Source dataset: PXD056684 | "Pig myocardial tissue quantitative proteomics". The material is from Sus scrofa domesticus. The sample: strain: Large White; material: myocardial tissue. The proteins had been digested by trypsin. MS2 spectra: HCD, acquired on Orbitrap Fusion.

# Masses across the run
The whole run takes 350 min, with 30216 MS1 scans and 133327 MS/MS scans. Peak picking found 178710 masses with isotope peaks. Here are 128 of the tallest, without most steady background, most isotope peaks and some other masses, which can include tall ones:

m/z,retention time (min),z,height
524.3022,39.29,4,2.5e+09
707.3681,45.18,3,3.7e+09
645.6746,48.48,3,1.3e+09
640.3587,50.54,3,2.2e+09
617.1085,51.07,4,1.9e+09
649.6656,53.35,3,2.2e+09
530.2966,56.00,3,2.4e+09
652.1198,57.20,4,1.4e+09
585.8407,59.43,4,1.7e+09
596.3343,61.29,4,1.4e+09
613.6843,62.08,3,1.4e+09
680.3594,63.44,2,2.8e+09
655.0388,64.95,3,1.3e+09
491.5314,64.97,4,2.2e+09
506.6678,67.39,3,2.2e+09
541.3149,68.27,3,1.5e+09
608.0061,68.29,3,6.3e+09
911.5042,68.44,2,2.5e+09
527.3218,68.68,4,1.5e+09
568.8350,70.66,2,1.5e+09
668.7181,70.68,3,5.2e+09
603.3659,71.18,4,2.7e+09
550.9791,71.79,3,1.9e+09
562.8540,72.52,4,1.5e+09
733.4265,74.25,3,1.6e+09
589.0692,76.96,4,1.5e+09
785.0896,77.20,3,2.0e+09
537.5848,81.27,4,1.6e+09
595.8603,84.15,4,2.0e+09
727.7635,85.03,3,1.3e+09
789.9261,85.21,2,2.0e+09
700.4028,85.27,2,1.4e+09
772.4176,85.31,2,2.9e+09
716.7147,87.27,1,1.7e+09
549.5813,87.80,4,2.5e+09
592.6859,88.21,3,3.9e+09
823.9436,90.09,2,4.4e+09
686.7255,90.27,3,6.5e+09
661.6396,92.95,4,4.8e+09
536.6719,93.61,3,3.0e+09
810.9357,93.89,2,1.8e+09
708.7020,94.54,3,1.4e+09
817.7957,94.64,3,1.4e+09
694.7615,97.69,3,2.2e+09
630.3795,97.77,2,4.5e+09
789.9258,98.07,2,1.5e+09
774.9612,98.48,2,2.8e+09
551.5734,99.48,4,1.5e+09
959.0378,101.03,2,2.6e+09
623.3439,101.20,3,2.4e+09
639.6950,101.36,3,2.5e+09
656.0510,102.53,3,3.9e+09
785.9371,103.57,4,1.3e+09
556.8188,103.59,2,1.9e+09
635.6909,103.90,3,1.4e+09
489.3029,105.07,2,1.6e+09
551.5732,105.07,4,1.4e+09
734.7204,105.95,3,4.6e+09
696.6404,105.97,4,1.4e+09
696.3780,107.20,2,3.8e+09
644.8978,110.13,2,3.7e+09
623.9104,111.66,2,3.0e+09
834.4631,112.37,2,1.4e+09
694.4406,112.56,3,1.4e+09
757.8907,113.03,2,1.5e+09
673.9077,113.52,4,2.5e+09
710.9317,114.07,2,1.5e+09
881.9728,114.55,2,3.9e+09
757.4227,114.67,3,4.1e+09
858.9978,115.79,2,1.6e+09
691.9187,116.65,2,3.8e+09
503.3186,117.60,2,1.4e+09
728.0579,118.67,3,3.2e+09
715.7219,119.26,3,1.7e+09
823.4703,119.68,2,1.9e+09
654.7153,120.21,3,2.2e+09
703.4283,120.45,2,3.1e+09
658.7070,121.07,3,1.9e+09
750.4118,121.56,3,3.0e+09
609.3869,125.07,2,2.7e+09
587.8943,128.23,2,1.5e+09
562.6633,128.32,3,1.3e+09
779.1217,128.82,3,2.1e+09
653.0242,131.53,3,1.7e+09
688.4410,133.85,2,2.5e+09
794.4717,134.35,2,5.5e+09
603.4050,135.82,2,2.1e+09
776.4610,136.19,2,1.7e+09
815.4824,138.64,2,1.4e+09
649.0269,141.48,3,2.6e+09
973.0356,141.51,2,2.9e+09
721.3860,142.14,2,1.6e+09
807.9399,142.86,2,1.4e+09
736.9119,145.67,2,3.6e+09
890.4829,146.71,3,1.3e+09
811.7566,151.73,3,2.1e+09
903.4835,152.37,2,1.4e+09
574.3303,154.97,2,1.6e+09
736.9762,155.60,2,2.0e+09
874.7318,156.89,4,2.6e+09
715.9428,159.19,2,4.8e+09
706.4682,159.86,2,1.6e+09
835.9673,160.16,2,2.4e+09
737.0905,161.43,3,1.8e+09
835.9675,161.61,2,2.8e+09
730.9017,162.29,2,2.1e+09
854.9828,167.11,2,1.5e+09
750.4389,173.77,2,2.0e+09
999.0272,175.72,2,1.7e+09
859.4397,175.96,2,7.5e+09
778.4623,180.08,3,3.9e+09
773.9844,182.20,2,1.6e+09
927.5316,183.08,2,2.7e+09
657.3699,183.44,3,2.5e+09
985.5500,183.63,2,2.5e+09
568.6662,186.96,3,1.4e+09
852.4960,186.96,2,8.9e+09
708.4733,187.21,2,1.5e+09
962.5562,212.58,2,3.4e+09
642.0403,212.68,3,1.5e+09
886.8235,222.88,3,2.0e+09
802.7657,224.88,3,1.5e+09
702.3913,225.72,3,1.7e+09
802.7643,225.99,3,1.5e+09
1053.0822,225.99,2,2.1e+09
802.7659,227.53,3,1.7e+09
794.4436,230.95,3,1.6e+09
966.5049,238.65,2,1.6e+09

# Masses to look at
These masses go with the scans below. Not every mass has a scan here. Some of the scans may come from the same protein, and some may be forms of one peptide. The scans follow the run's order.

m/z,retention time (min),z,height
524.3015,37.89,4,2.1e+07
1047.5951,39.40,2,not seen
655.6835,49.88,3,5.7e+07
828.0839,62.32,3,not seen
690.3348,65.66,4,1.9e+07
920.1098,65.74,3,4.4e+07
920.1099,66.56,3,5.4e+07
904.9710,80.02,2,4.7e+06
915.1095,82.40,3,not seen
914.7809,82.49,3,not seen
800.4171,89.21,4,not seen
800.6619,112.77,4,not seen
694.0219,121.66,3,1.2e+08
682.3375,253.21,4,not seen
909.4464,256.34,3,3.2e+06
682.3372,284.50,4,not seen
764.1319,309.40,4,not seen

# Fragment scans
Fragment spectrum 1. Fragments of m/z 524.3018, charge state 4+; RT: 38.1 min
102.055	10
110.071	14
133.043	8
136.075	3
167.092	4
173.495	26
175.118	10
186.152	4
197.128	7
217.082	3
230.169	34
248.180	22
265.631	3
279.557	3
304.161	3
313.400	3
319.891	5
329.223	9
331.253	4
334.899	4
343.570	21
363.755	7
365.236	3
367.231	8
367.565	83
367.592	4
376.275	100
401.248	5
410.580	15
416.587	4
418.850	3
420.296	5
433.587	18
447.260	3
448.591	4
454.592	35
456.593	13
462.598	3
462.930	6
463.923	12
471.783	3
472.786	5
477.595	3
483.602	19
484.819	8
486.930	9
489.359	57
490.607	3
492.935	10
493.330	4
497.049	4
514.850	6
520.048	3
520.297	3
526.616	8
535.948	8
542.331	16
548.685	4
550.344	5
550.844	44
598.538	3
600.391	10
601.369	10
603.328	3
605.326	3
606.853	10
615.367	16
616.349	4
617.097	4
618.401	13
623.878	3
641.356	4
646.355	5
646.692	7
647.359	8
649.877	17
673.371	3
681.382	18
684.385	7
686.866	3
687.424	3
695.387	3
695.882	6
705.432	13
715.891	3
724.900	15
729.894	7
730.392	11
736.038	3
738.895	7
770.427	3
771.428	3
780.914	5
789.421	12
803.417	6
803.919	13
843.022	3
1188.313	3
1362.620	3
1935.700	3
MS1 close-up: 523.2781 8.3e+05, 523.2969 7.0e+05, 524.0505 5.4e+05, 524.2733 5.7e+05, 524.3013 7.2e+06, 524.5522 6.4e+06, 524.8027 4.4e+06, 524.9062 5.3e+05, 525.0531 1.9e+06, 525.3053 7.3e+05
Rank 1: [TMT6plex]-RK[TMT6plex]LEDEC[Carbamidomethyl]SELK[TMT6plex] [confident, 99%]
From: Myosin-7 (MYH7, P79293) (or a close relative)
Interpreted peaks:
102.055,immonium E
133.043,immonium C(cam)
217.082,int SE
230.169,whole tag
329.223,b4^3
363.755,b2-NH3^2
367.565,b5^3
376.275,y1
410.580,b6^3
420.296,b3-NH3^2
463.923,b7^3
484.819,b4-NH3^2
489.359,y2
492.935,b8^3
493.330,b4^2
520.048,precursor-NH3^4
520.297,precursor-NH3^4 isotope
535.948,b9^3
542.331,b5-NH3^2
550.844,b5^2
600.391,y3-H2O
606.853,b6-NH3^2
615.367,b6^2
618.401,y3
686.866,b7-NH3^2
687.424,y4-H2O
695.387,b7^2
705.432,y4
729.894,b8-H2O^2
730.392,b8-H2O^2 isotope
738.895,b8^2
803.417,b9^2

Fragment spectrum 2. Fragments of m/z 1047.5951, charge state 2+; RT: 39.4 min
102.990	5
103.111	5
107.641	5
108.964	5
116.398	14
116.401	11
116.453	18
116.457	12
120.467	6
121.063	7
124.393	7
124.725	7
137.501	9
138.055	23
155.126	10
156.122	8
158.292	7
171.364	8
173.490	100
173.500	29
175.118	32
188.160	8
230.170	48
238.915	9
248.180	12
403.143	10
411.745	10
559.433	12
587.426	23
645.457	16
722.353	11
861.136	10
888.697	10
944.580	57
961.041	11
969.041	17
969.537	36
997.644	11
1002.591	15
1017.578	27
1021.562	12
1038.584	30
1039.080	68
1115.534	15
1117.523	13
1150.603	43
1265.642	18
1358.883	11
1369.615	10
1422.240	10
Rank 1: [TMT6plex]-K[TMT6plex]LEDEC[Carbamidomethyl]SELK[TMT6plex]R [confident, 99%]
From: Myosin-7 (MYH7, P79293)
Interpreted peaks:
175.118,y1
230.170,whole tag
559.433,a1
587.426,b1
645.457,y3
944.580,b4
1021.562,y6
1038.584,precursor-H2O^2
1039.080,precursor-NH3^2
1150.603,y7
1265.642,y8

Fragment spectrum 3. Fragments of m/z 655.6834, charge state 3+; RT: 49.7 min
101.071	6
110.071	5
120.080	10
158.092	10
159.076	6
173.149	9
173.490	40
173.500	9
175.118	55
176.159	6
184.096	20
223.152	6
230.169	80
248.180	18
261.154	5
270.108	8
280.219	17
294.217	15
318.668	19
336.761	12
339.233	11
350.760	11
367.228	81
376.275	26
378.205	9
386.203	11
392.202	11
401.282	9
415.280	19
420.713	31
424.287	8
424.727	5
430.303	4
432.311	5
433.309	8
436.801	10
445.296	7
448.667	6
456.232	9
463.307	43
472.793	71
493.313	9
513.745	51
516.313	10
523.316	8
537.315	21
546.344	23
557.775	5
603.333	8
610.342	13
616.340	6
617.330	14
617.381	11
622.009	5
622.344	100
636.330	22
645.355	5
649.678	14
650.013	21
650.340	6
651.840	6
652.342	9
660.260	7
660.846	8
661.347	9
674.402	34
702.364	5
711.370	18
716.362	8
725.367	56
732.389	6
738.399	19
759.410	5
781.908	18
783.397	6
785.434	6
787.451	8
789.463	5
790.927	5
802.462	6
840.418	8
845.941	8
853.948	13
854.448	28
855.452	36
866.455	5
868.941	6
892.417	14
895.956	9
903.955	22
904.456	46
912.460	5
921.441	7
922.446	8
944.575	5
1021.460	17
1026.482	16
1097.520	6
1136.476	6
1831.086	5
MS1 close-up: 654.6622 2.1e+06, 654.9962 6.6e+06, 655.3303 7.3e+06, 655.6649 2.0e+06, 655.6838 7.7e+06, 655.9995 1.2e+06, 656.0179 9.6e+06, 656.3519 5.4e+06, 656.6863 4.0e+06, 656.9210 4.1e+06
Relative to scan 2, the neutral mass is about 129.15 Da lighter. Recurring here: that scan's b4 and y1. Moved by the same mass: scan 2's y3 to 516.313, y6 to 892.417, y7 to 1021.460, y8 to 1136.476.
Rank 1: [TMT6plex]-K[TMT6plex]LEDEC[Carbamidomethyl]SELK[Succinyl]R [fairly confident, 90%]
From: Myosin-7 (MYH7, P79293)
Interpreted peaks:
158.092,y1-NH3
175.118,y1
230.169,whole tag
294.217,b1^2
350.760,b2^2
386.203,y2-NH3
415.280,b3^2
472.793,b4^2
516.313,y3
537.315,b5^2
617.330,b6^2
645.355,y4
649.678,precursor-H2O^3
650.013,precursor-H2O^3 isotope
651.840,b7-H2O^2
652.342,b7-H2O^2 isotope
660.846,b7^2
661.347,b7^2 isotope
716.362,b8-H2O^2
725.367,b8^2
732.389,y5
781.908,b9^2
892.417,y6
895.956,b10^2
944.575,b4
1021.460,y7
1136.476,y8

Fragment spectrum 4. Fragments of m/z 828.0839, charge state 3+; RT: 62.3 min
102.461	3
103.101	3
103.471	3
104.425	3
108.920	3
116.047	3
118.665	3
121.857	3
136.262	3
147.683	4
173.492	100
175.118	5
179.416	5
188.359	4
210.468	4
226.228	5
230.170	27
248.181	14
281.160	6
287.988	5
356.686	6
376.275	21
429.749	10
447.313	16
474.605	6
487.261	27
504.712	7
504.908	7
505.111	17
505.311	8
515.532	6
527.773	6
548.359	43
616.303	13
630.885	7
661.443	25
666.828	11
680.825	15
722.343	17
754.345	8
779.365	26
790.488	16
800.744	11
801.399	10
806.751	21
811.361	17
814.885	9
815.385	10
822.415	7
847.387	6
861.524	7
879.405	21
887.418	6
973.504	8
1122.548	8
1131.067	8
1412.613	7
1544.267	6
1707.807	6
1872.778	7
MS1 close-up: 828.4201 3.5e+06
Rank 1: [TMT6plex]-TERLEDEEEM[Oxidation]NAELTAK[TMT6plex] [confident, 99%]
From: Myosin-7 (MYH7, P79293)
Interpreted peaks:
230.170,whole tag
376.275,y1
429.749,b5^2
447.313,y2
487.261,b6^2
548.359,y3
616.303,b8^2
661.443,y4
680.825,b9^2
754.345,b10^2
790.488,y5
806.751,precursor-CH4SO^3
811.361,b11^2
822.415,precursor-NH3^3
861.524,y6

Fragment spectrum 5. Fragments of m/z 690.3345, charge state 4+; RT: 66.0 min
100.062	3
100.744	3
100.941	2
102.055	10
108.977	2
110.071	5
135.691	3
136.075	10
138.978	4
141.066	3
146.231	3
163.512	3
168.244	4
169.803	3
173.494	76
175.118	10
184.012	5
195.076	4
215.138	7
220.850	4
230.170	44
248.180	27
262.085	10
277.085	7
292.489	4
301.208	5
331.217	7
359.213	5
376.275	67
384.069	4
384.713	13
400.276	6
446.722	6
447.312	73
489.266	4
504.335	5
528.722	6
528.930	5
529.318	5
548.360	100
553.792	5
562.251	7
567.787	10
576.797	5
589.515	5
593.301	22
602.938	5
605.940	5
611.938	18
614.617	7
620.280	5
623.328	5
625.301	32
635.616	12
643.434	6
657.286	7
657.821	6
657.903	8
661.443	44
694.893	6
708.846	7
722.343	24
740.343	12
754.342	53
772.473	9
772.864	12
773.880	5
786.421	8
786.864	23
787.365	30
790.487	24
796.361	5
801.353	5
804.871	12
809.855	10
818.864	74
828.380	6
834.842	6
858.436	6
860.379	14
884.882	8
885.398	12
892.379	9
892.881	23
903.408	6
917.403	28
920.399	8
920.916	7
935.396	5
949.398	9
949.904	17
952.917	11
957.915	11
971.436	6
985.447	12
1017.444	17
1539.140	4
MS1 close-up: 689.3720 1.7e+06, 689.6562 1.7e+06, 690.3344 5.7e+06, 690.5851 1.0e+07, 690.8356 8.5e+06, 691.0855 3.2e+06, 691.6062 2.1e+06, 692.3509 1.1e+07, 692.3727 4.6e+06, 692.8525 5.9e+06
Compared with scan 4, this peptide measures about 276.08 Da heavier. Recurring here: scan 4's y1, y2, y3, y4 and y5. Moved by the same mass, divided by the ion's charge: that scan's b5^2 to 567.787 (b7^2 here), b6^2 to 625.301 (b8^2 here), b8^2 to 754.342 (b10^2 here), b9^2 to 818.864 (b11^2 here), b10^2 to 892.379 (b12^2 here).
Rank 1: [TMT6plex]-EM[Oxidation]TERLEDEEEM[Oxidation]NAELTAK[TMT6plex] [confident, 99%]
From: Myosin-7 (MYH7, P79293)
Interpreted peaks:
102.055,immonium E
215.138,int LT
230.170,whole tag
262.085,int M[Oxidation]N
277.085,int EM[Oxidation]
331.217,a1
359.213,b1
376.275,y1
446.722,b5^2
447.312,y2
548.360,y3
567.787,b7^2
625.301,b8^2
643.434,y4-H2O
661.443,y4
754.342,b10^2
772.473,y5-H2O
790.487,y5
809.855,b11-H2O^2
818.864,b11^2
892.379,b12^2
949.398,b13^2
949.904,b13^2 isotope

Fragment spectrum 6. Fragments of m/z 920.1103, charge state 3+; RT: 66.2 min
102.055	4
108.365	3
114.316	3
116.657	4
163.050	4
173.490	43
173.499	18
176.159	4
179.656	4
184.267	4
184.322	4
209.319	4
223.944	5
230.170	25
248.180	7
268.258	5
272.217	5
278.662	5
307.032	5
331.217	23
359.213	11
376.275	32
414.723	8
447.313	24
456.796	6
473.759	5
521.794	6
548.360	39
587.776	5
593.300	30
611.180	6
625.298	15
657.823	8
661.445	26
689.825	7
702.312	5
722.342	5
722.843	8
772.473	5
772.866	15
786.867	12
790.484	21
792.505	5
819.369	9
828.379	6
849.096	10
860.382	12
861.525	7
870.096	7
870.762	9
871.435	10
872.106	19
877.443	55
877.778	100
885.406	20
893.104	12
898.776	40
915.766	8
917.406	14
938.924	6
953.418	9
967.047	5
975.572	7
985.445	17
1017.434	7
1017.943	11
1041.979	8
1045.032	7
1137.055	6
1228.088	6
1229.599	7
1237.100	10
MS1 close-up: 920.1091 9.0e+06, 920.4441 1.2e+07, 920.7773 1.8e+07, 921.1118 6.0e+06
The same neutral mass as scan 5, in a different charge state and at about the same time. Shared peaks include that scan's b1, b8^2, y1, y2, y3, y4 and y5.
Rank 1: [TMT6plex]-EM[Oxidation]TERLEDEEEM[Oxidation]NAELTAK[TMT6plex] [confident, 99%]
From: Myosin-7 (MYH7, P79293)
Interpreted peaks:
102.055,immonium E
230.170,whole tag
331.217,a1
359.213,b1
376.275,y1
447.313,y2
548.360,y3
625.298,b8^2
661.445,y4
689.825,b9^2
772.473,y5-H2O
790.484,y5
861.525,y6
898.776,precursor-CH4SO^3
975.572,y7

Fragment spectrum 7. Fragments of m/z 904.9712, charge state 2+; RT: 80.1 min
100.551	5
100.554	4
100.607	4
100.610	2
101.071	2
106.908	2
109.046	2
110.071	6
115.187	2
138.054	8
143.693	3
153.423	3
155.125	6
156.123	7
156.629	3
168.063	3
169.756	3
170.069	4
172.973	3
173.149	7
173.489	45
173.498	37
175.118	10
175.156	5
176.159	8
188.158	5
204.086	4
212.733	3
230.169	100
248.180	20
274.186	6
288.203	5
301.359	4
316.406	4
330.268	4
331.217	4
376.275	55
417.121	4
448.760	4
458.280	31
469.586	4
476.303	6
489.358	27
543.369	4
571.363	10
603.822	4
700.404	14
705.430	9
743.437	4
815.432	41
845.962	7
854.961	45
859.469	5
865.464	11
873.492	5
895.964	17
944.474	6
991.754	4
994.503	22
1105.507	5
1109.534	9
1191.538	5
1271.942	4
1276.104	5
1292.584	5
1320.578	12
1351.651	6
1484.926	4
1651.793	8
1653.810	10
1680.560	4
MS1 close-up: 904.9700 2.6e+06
Against scan 1, this peptide measures about 285.25 Da lighter. Shared peaks include that scan's y1, y2 and y4.
Rank 1: [TMT6plex]-K[Succinyl]LEDEC[Carbamidomethyl]SELK[TMT6plex] [fairly confident, 90%]
From: Myosin-7 (MYH7, P79293) (or a close relative)
Interpreted peaks:
230.169,whole tag
376.275,y1
458.280,b1
489.358,y2
543.369,a2
571.363,b2
700.404,b3
705.430,y4
815.432,b4
865.464,y5
895.964,precursor-H2O^2
944.474,b5
994.503,y6
1109.534,y7
1191.538,b7
1292.584,a8
1320.578,b8
1351.651,y9

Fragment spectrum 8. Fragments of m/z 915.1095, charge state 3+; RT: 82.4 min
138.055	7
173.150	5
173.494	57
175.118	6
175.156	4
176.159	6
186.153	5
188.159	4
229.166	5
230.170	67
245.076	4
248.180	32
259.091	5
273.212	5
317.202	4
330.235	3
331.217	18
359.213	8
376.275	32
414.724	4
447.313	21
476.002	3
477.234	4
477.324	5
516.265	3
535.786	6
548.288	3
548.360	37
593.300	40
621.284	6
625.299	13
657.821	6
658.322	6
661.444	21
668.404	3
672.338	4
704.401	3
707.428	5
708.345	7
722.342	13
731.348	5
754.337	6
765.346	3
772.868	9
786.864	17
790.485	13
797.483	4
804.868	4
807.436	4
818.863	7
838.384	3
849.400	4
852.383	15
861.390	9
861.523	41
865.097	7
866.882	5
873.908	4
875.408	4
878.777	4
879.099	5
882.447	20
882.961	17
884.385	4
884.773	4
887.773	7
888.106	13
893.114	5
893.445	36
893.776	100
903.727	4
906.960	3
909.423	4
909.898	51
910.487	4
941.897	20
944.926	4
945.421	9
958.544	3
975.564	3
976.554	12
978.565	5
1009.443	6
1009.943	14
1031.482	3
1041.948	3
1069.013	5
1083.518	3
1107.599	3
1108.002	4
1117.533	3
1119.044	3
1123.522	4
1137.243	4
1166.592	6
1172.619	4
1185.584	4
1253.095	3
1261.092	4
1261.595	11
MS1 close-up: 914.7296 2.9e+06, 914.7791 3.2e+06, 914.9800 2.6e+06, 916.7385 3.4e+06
Against scan 5, the neutral mass is about 15.00 Da lighter. The peaks in common include scan 5's b8^2, b10^2, b11^2, y1, y2, y3, y4 and y5. Shifted by that mass, divided by the ion's charge: that scan's b13^2 to 941.897.
Rank 1: [TMT6plex]-EM[Oxidation]TERLEDEEEMN[Deamidated]AELTAK[TMT6plex] [confident, 98%]
From: Myosin-7 (MYH7, P79293)
Interpreted peaks:
230.170,whole tag
331.217,a1
359.213,b1
376.275,y1
447.313,y2
548.360,y3
625.299,b8^2
661.444,y4
672.338,b4-CH4SO
754.337,b10^2
790.485,y5
818.863,b11^2
861.390,y13-NH3^2
861.523,y6
875.408,b5-NH3
884.385,b12^2
893.776,precursor-CH4SO^3
909.423,precursor-NH3^3
941.897,b13^2
958.544,y7-H2O
976.554,y7
1069.013,y16^2
1107.599,y8
1117.533,b7-NH3

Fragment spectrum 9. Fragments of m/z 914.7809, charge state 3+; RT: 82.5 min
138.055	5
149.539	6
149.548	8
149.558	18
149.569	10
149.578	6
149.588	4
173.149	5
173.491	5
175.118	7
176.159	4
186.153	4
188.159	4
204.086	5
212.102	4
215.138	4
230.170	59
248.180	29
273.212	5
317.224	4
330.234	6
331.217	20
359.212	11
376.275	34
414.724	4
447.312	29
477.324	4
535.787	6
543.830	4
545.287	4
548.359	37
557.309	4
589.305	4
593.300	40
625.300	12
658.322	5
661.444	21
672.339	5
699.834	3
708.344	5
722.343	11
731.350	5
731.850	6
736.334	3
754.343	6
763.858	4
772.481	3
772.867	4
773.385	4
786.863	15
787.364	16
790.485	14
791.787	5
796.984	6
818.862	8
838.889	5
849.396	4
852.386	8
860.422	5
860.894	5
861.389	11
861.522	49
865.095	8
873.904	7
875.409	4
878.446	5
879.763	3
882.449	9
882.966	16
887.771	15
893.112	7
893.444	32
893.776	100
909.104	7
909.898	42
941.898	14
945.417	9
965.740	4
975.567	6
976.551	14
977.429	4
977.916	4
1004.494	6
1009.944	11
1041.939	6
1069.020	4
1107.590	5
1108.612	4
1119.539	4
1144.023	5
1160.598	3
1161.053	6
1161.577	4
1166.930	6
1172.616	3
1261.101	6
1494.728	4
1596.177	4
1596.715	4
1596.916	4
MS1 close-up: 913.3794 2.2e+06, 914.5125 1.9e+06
Against scan 5, this peptide measures about 15.99 Da lighter. Shared peaks include scan 5's b8^2, b10^2, b11^2, y1, y2, y3, y4 and y5.
Rank 1: [TMT6plex]-EM[Oxidation]TERLEDEEEMNAELTAK[TMT6plex] [confident, 99%]
From: Myosin-7 (MYH7, P79293)
Interpreted peaks:
230.170,whole tag
331.217,a1
359.212,b1
376.275,y1
447.312,y2
548.359,y3
625.300,b8^2
661.444,y4
672.339,b4-CH4SO
708.344,a4
736.334,b4
754.343,b10^2
772.481,y5-H2O
790.485,y5
818.862,b11^2
860.894,y13-NH3^2
861.389,y13-NH3^2 isotope
861.522,y6
875.409,b5-NH3
893.444,precursor-CH4SO^3
909.104,precursor-NH3^3
975.567,y7

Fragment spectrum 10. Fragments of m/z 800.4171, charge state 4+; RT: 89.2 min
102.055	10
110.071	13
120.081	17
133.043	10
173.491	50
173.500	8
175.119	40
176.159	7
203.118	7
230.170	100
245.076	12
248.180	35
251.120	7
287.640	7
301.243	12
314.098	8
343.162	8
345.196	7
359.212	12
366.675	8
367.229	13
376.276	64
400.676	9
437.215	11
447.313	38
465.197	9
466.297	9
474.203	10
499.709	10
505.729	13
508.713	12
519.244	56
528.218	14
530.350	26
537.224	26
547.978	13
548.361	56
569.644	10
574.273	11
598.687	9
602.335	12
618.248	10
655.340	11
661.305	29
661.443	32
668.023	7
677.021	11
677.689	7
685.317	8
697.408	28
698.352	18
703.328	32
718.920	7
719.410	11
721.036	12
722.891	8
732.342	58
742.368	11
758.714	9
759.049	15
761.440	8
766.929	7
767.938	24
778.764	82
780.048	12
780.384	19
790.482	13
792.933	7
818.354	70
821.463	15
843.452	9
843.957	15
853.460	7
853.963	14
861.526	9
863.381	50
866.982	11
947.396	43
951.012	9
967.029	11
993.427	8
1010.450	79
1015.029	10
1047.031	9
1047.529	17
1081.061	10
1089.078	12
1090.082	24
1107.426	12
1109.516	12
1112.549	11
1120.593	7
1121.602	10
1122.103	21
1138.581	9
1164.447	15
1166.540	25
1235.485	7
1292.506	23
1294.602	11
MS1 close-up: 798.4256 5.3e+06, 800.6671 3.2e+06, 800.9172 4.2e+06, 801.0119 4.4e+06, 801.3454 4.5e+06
Compared with scan 6, this peptide measures about 440.33 Da heavier. Shared peaks include that scan's y1, y2, y3, y4, y5 and y6.
Rank 1: [TMT6plex]-VK[TMT6plex]EM[Oxidation]TERLEDEEEMNAELTAK[TMT6plex] [confident, 98%]
From: Myosin-7 (MYH7, P79293)
Interpreted peaks:
102.055,immonium E
230.170,whole tag
301.243,a1
376.276,y1
447.313,y2
530.350,y3-H2O
548.361,y3
655.340,b12^3
661.443,y4
698.352,b13^3
780.048,b15^3
780.384,b15^3 isotope
790.482,y5
853.460,b10^2
861.526,y6
1047.031,b13^2
1047.529,b13^2 isotope
1112.549,b14^2
Probable second peptide in the scan: [TMT6plex]-EC[Carbamidomethyl]PSDEC[Carbamidomethyl]GAGVFMASHFDR/3 at m/z 801.01, with y1 175.119, y3 437.215, b2 519.244, y4 574.273, y5 661.305, b4 703.328, y6 732.342, b5 818.354, y7 863.381, b6 947.396, y8 1010.450, b7 1107.426, y9 1109.516, b8 1164.447, y10 1166.540, b9 1235.485, b10 1292.506, y12 1294.602

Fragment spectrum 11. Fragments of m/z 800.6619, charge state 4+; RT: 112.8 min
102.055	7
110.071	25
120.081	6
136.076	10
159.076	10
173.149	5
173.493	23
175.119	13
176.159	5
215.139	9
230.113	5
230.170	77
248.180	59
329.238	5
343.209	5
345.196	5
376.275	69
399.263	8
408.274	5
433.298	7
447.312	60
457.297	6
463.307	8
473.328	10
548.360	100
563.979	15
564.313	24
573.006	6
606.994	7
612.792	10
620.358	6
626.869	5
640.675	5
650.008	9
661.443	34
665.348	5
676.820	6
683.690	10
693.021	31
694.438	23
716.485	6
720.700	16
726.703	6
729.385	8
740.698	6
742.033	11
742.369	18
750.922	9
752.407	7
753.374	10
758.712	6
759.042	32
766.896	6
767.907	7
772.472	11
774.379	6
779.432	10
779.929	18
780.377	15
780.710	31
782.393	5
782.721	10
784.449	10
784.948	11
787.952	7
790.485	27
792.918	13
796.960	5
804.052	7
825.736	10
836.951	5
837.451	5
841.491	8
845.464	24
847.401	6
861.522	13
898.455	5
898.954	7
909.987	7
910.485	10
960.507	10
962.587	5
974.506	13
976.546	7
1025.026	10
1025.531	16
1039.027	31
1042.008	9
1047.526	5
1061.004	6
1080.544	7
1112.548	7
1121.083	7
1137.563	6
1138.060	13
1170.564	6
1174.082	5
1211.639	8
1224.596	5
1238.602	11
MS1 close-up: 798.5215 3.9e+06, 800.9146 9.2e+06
Compared with scan 10, the neutral mass is about 0.98 Da heavier. The peaks in common include that scan's b14^2, y1, y2, y3, y4, y5 and y6. Shifted by that mass, divided by the ion's charge: that scan's b15^3 to 780.377.
Rank 1: [TMT6plex]-VK[TMT6plex]EMTERLEDEEEM[Oxidation]N[Deamidated]AELTAK[TMT6plex] [confident, 98%]
From: Myosin-7 (MYH7, P79293)
Interpreted peaks:
102.055,immonium E
230.170,whole tag
329.238,b1
376.275,y1
399.263,b3-H2O^2
408.274,b3^2
447.312,y2
548.360,y3
563.979,b10^3
564.313,b10^3 isotope
606.994,b11^3
650.008,b12^3
661.443,y4
693.021,b13^3
742.033,b14^3
742.369,b14^3 isotope
772.472,y5-H2O
779.432,b9-NH3^2
779.929,b9-NH3^2 isotope
780.377,b15^3
780.710,b15^3 isotope
787.952,b9^2
790.485,y5
804.052,b16^3
836.951,b10-NH3^2
837.451,b10-NH3^2 isotope
845.464,b10^2
861.522,y6
909.987,b11^2
910.485,b11^2 isotope
974.506,b12^2
976.546,y7
1039.027,b13^2
1112.548,b14^2

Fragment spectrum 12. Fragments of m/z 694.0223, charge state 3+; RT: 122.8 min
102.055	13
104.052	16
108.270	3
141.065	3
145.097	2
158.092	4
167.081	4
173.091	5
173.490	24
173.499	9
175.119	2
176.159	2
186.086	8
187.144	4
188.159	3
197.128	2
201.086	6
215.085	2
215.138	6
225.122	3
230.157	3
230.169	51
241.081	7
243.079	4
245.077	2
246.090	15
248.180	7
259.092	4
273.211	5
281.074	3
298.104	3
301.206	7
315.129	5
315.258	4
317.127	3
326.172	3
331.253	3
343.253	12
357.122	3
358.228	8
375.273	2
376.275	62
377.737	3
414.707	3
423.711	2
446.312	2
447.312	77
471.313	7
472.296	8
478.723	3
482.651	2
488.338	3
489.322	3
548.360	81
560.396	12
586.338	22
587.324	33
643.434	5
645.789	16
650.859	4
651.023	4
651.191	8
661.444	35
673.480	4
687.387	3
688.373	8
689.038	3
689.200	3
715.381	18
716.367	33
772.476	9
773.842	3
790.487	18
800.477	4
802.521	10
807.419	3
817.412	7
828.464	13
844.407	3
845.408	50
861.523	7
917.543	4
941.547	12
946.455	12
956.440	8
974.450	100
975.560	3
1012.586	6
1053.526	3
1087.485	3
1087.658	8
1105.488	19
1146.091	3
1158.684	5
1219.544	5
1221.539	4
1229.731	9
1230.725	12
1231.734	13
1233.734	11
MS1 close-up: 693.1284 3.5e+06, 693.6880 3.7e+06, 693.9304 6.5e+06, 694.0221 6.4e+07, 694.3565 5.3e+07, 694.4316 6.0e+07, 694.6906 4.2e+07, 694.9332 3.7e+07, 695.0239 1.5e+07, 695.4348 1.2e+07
Compared with scan 4, the neutral mass is about 402.18 Da lighter. The peaks in common include that scan's y1, y2, y3, y4, y5 and y6.
Rank 1: [TMT6plex]-LEDEEEMNAELTAK[TMT6plex] [confident, 99%]
From: Myosin-7 (MYH7, P79293)
Interpreted peaks:
102.055,immonium E
104.052,immonium M
145.097,int TA-CO
158.092,int NA-CO
173.091,int TA
186.086,int NA
187.144,int LT-CO
197.128,int LT-H2O
201.086,int AE
215.138,int LT
230.169,whole tag
241.081,int EE-H2O
245.077,int ED
246.090,int MN
259.092,int EE
315.129,int NAE
315.258,a1
317.127,int MNA
343.253,b1
376.275,y1
447.312,y2
472.296,b2
548.360,y3
587.324,b3
643.434,y4-H2O
661.444,y4
688.373,a4
716.367,b4
772.476,y5-H2O
790.487,y5
817.412,a5
845.408,b5
861.523,y6
946.455,a6
956.440,b6-H2O
974.450,b6
975.560,y7
1087.485,b7-H2O
1105.488,b7
1219.544,b8

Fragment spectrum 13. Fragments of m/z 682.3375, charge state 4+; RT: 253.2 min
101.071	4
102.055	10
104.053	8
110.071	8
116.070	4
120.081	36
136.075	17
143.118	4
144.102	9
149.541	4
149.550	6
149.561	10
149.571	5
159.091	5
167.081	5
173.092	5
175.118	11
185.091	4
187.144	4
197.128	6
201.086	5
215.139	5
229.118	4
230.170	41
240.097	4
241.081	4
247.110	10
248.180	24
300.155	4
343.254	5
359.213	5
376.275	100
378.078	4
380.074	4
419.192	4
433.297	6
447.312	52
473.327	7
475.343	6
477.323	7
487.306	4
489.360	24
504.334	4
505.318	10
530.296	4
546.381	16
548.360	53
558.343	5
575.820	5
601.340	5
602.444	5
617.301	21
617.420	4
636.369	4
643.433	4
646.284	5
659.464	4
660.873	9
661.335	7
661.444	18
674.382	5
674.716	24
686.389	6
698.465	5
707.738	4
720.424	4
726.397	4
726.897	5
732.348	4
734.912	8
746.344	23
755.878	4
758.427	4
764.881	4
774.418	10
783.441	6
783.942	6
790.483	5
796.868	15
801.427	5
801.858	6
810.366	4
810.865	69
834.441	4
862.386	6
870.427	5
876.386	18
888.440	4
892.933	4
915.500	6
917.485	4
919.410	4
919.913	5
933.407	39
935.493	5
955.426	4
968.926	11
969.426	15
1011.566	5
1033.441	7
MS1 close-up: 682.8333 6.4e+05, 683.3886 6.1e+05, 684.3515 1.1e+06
Against scan 9, this peptide measures about 16.00 Da lighter. The peaks in common include scan 9's b1, y1, y2, y3, y4 and y5. Moved by the same mass, divided by the ion's charge: that scan's b8^2 to 617.301, b10^2 to 746.344, b11^2 to 810.865.
Rank 1: [TMT6plex]-EMTERLEDEEEMNAELTAK[TMT6plex] [confident, 99%]
From: Myosin-7 (MYH7, P79293)
Interpreted peaks:
102.055,immonium E
104.053,immonium M
173.092,int TA
187.144,int LT-CO
197.128,int LT-H2O
201.086,int AE
215.139,int LT
230.170,whole tag
359.213,b1
376.275,y1
447.312,y2
548.360,y3
617.301,b8^2
643.433,y4-H2O
661.444,y4
746.344,b10^2
790.483,y5
801.858,b11-H2O^2
810.865,b11^2
876.386,b12^2
933.407,b13^2
968.926,b14^2
969.426,b14^2 isotope
1033.441,b15^2
Probable second peptide in the scan: [TMT6plex]-SDGTAILAAVSNIAQNIR/3 at m/z 681.72, with y1 175.118, y5 601.340, b5 661.335, b6 774.418, y8 915.500

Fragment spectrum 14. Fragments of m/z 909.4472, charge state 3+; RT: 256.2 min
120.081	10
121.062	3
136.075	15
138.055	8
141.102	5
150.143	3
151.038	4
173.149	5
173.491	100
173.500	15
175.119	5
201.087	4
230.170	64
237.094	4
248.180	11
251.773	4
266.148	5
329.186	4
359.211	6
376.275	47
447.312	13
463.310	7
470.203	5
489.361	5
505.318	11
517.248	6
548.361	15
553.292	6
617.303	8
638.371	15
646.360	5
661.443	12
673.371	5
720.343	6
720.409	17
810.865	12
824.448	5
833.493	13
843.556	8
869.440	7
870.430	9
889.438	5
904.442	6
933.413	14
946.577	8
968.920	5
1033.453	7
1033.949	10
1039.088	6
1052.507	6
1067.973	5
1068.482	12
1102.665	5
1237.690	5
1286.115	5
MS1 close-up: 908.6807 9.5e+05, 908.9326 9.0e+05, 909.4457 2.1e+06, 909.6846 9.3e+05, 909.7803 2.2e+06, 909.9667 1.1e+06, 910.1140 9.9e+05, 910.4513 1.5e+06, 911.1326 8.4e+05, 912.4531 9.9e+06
Same neutral mass as scan 13, at another charge, but 3 min later. The peaks in common include that scan's b11^2, b13^2, b14^2, b15^2, y1, y2, y3 and y4.
Rank 1: [TMT6plex]-EMTERLEDEEEMNAELTAK[TMT6plex] [confident, 99%]
From: Myosin-7 (MYH7, P79293)
Interpreted peaks:
230.170,whole tag
359.211,b1
376.275,y1
447.312,y2
548.361,y3
617.303,b8^2
661.443,y4
720.343,b4
810.865,b11^2
933.413,b13^2
968.920,b14^2
1033.453,b15^2
1033.949,b15^2 isotope

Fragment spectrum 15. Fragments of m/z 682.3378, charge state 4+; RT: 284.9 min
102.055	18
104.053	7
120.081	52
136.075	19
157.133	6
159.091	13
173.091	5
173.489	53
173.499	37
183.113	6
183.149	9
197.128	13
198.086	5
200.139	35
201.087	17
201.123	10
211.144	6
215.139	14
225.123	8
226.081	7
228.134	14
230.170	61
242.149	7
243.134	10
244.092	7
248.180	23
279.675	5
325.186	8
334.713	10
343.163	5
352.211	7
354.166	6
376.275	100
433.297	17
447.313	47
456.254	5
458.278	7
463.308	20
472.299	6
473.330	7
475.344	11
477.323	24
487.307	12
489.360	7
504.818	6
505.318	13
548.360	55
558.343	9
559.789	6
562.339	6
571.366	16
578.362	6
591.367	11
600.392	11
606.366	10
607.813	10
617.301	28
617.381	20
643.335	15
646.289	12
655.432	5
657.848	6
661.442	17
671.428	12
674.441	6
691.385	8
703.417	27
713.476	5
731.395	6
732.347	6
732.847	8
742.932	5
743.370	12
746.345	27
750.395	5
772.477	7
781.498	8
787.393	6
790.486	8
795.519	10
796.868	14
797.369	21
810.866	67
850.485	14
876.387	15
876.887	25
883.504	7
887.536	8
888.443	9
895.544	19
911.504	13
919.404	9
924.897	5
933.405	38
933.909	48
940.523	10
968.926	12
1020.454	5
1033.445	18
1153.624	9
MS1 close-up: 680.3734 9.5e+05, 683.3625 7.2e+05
Same precursor as scan 13, but 32 min later. The peaks in common include scan 13's b13^2, b14^2, b15^2, y1, y2, y3, y4 and y5.
Rank 1: [TMT6plex]-EMTERLEDEEEMNAELTAK[TMT6plex] [confident, 99%]
From: Myosin-7 (MYH7, P79293)
Interpreted peaks:
102.055,immonium E
104.053,immonium M
230.170,whole tag
376.275,y1
447.313,y2
548.360,y3
559.789,b7^2
617.301,b8^2
661.442,y4
746.345,b10^2
772.477,y5-H2O
790.486,y5
810.866,b11^2
876.387,b12^2
876.887,b12^2 isotope
924.897,b13-NH3^2
933.405,b13^2
933.909,b13^2 isotope
968.926,b14^2
1033.445,b15^2

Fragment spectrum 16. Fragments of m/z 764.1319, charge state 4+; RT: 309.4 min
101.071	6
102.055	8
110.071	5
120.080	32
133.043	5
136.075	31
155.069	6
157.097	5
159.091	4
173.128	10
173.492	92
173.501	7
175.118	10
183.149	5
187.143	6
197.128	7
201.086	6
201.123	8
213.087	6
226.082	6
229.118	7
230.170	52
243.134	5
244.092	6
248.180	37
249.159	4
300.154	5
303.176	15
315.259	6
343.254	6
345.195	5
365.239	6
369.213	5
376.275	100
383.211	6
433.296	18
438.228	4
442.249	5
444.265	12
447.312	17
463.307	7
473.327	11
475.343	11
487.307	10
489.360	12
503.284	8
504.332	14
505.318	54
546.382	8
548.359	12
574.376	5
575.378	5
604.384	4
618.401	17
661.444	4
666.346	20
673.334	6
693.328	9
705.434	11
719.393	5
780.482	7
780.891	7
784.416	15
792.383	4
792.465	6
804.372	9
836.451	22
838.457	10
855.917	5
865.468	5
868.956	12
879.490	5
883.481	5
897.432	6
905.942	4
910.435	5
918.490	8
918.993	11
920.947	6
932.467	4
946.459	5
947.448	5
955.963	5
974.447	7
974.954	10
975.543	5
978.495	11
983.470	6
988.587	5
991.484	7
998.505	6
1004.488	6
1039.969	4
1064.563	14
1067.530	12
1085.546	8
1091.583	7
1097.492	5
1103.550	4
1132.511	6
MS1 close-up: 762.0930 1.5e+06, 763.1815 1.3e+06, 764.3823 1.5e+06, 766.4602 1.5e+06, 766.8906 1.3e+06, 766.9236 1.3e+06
Rank 1: [TMT6plex]-VK[Succinyl]EMTERLEDEEEMNAELTAK[TMT6plex] [doubtful, 30%]; else something else [leaning, 70%]
From: Myosin-7 (MYH7, P79293), if the peptide is right
Interpreted peaks:
102.055,immonium E
230.170,whole tag
376.275,y1
447.312,y2
548.359,y3
661.444,y4
780.891,b10^2
974.447,b13^2
974.954,b13^2 isotope
1039.969,b14^2
1132.511,b16^2

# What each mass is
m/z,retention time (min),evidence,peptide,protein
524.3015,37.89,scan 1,[TMT6plex]-RK[TMT6plex]LEDEC[Carbamidomethyl]SELK[TMT6plex],MYH7 (or a close relative)
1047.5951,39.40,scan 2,[TMT6plex]-K[TMT6plex]LEDEC[Carbamidomethyl]SELK[TMT6plex]R,MYH7
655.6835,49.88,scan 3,[TMT6plex]-K[TMT6plex]LEDEC[Carbamidomethyl]SELK[Succinyl]R,MYH7
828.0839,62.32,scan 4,[TMT6plex]-TERLEDEEEM[Oxidation]NAELTAK[TMT6plex],MYH7
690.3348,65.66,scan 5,[TMT6plex]-EM[Oxidation]TERLEDEEEM[Oxidation]NAELTAK[TMT6plex],MYH7
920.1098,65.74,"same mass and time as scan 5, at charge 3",[TMT6plex]-EM[Oxidation]TERLEDEEEM[Oxidation]NAELTAK[TMT6plex],MYH7
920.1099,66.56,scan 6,[TMT6plex]-EM[Oxidation]TERLEDEEEM[Oxidation]NAELTAK[TMT6plex],MYH7
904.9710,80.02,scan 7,[TMT6plex]-K[Succinyl]LEDEC[Carbamidomethyl]SELK[TMT6plex],MYH7 (or a close relative)
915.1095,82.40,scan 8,[TMT6plex]-EM[Oxidation]TERLEDEEEMN[Deamidated]AELTAK[TMT6plex],MYH7
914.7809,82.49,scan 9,[TMT6plex]-EM[Oxidation]TERLEDEEEMNAELTAK[TMT6plex],MYH7
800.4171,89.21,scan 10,[TMT6plex]-VK[TMT6plex]EM[Oxidation]TERLEDEEEMNAELTAK[TMT6plex],MYH7
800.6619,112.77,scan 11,[TMT6plex]-VK[TMT6plex]EMTERLEDEEEM[Oxidation]N[Deamidated]AELTAK[TMT6plex],MYH7
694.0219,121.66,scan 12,[TMT6plex]-LEDEEEMNAELTAK[TMT6plex],MYH7
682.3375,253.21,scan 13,[TMT6plex]-EMTERLEDEEEMNAELTAK[TMT6plex],MYH7
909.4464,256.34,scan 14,[TMT6plex]-EMTERLEDEEEMNAELTAK[TMT6plex],MYH7
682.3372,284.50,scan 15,[TMT6plex]-EMTERLEDEEEMNAELTAK[TMT6plex],MYH7
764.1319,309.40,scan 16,[TMT6plex]-VK[Succinyl]EMTERLEDEEEMNAELTAK[TMT6plex] (only a guess),"MYH7, if the peptide is right"

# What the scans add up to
- Scans 1, 2, 3, 4, 5, 6, 7, 8, 9, 10, 11, 12, 13, 14 and 15: 7 peptides of Myosin-7 (MYH7, P79293). These scans cover residues 919-939 and 941-952 of its 1935 residues. 2 of the peptides could also come from a close relative. Scan 16 may belong here too.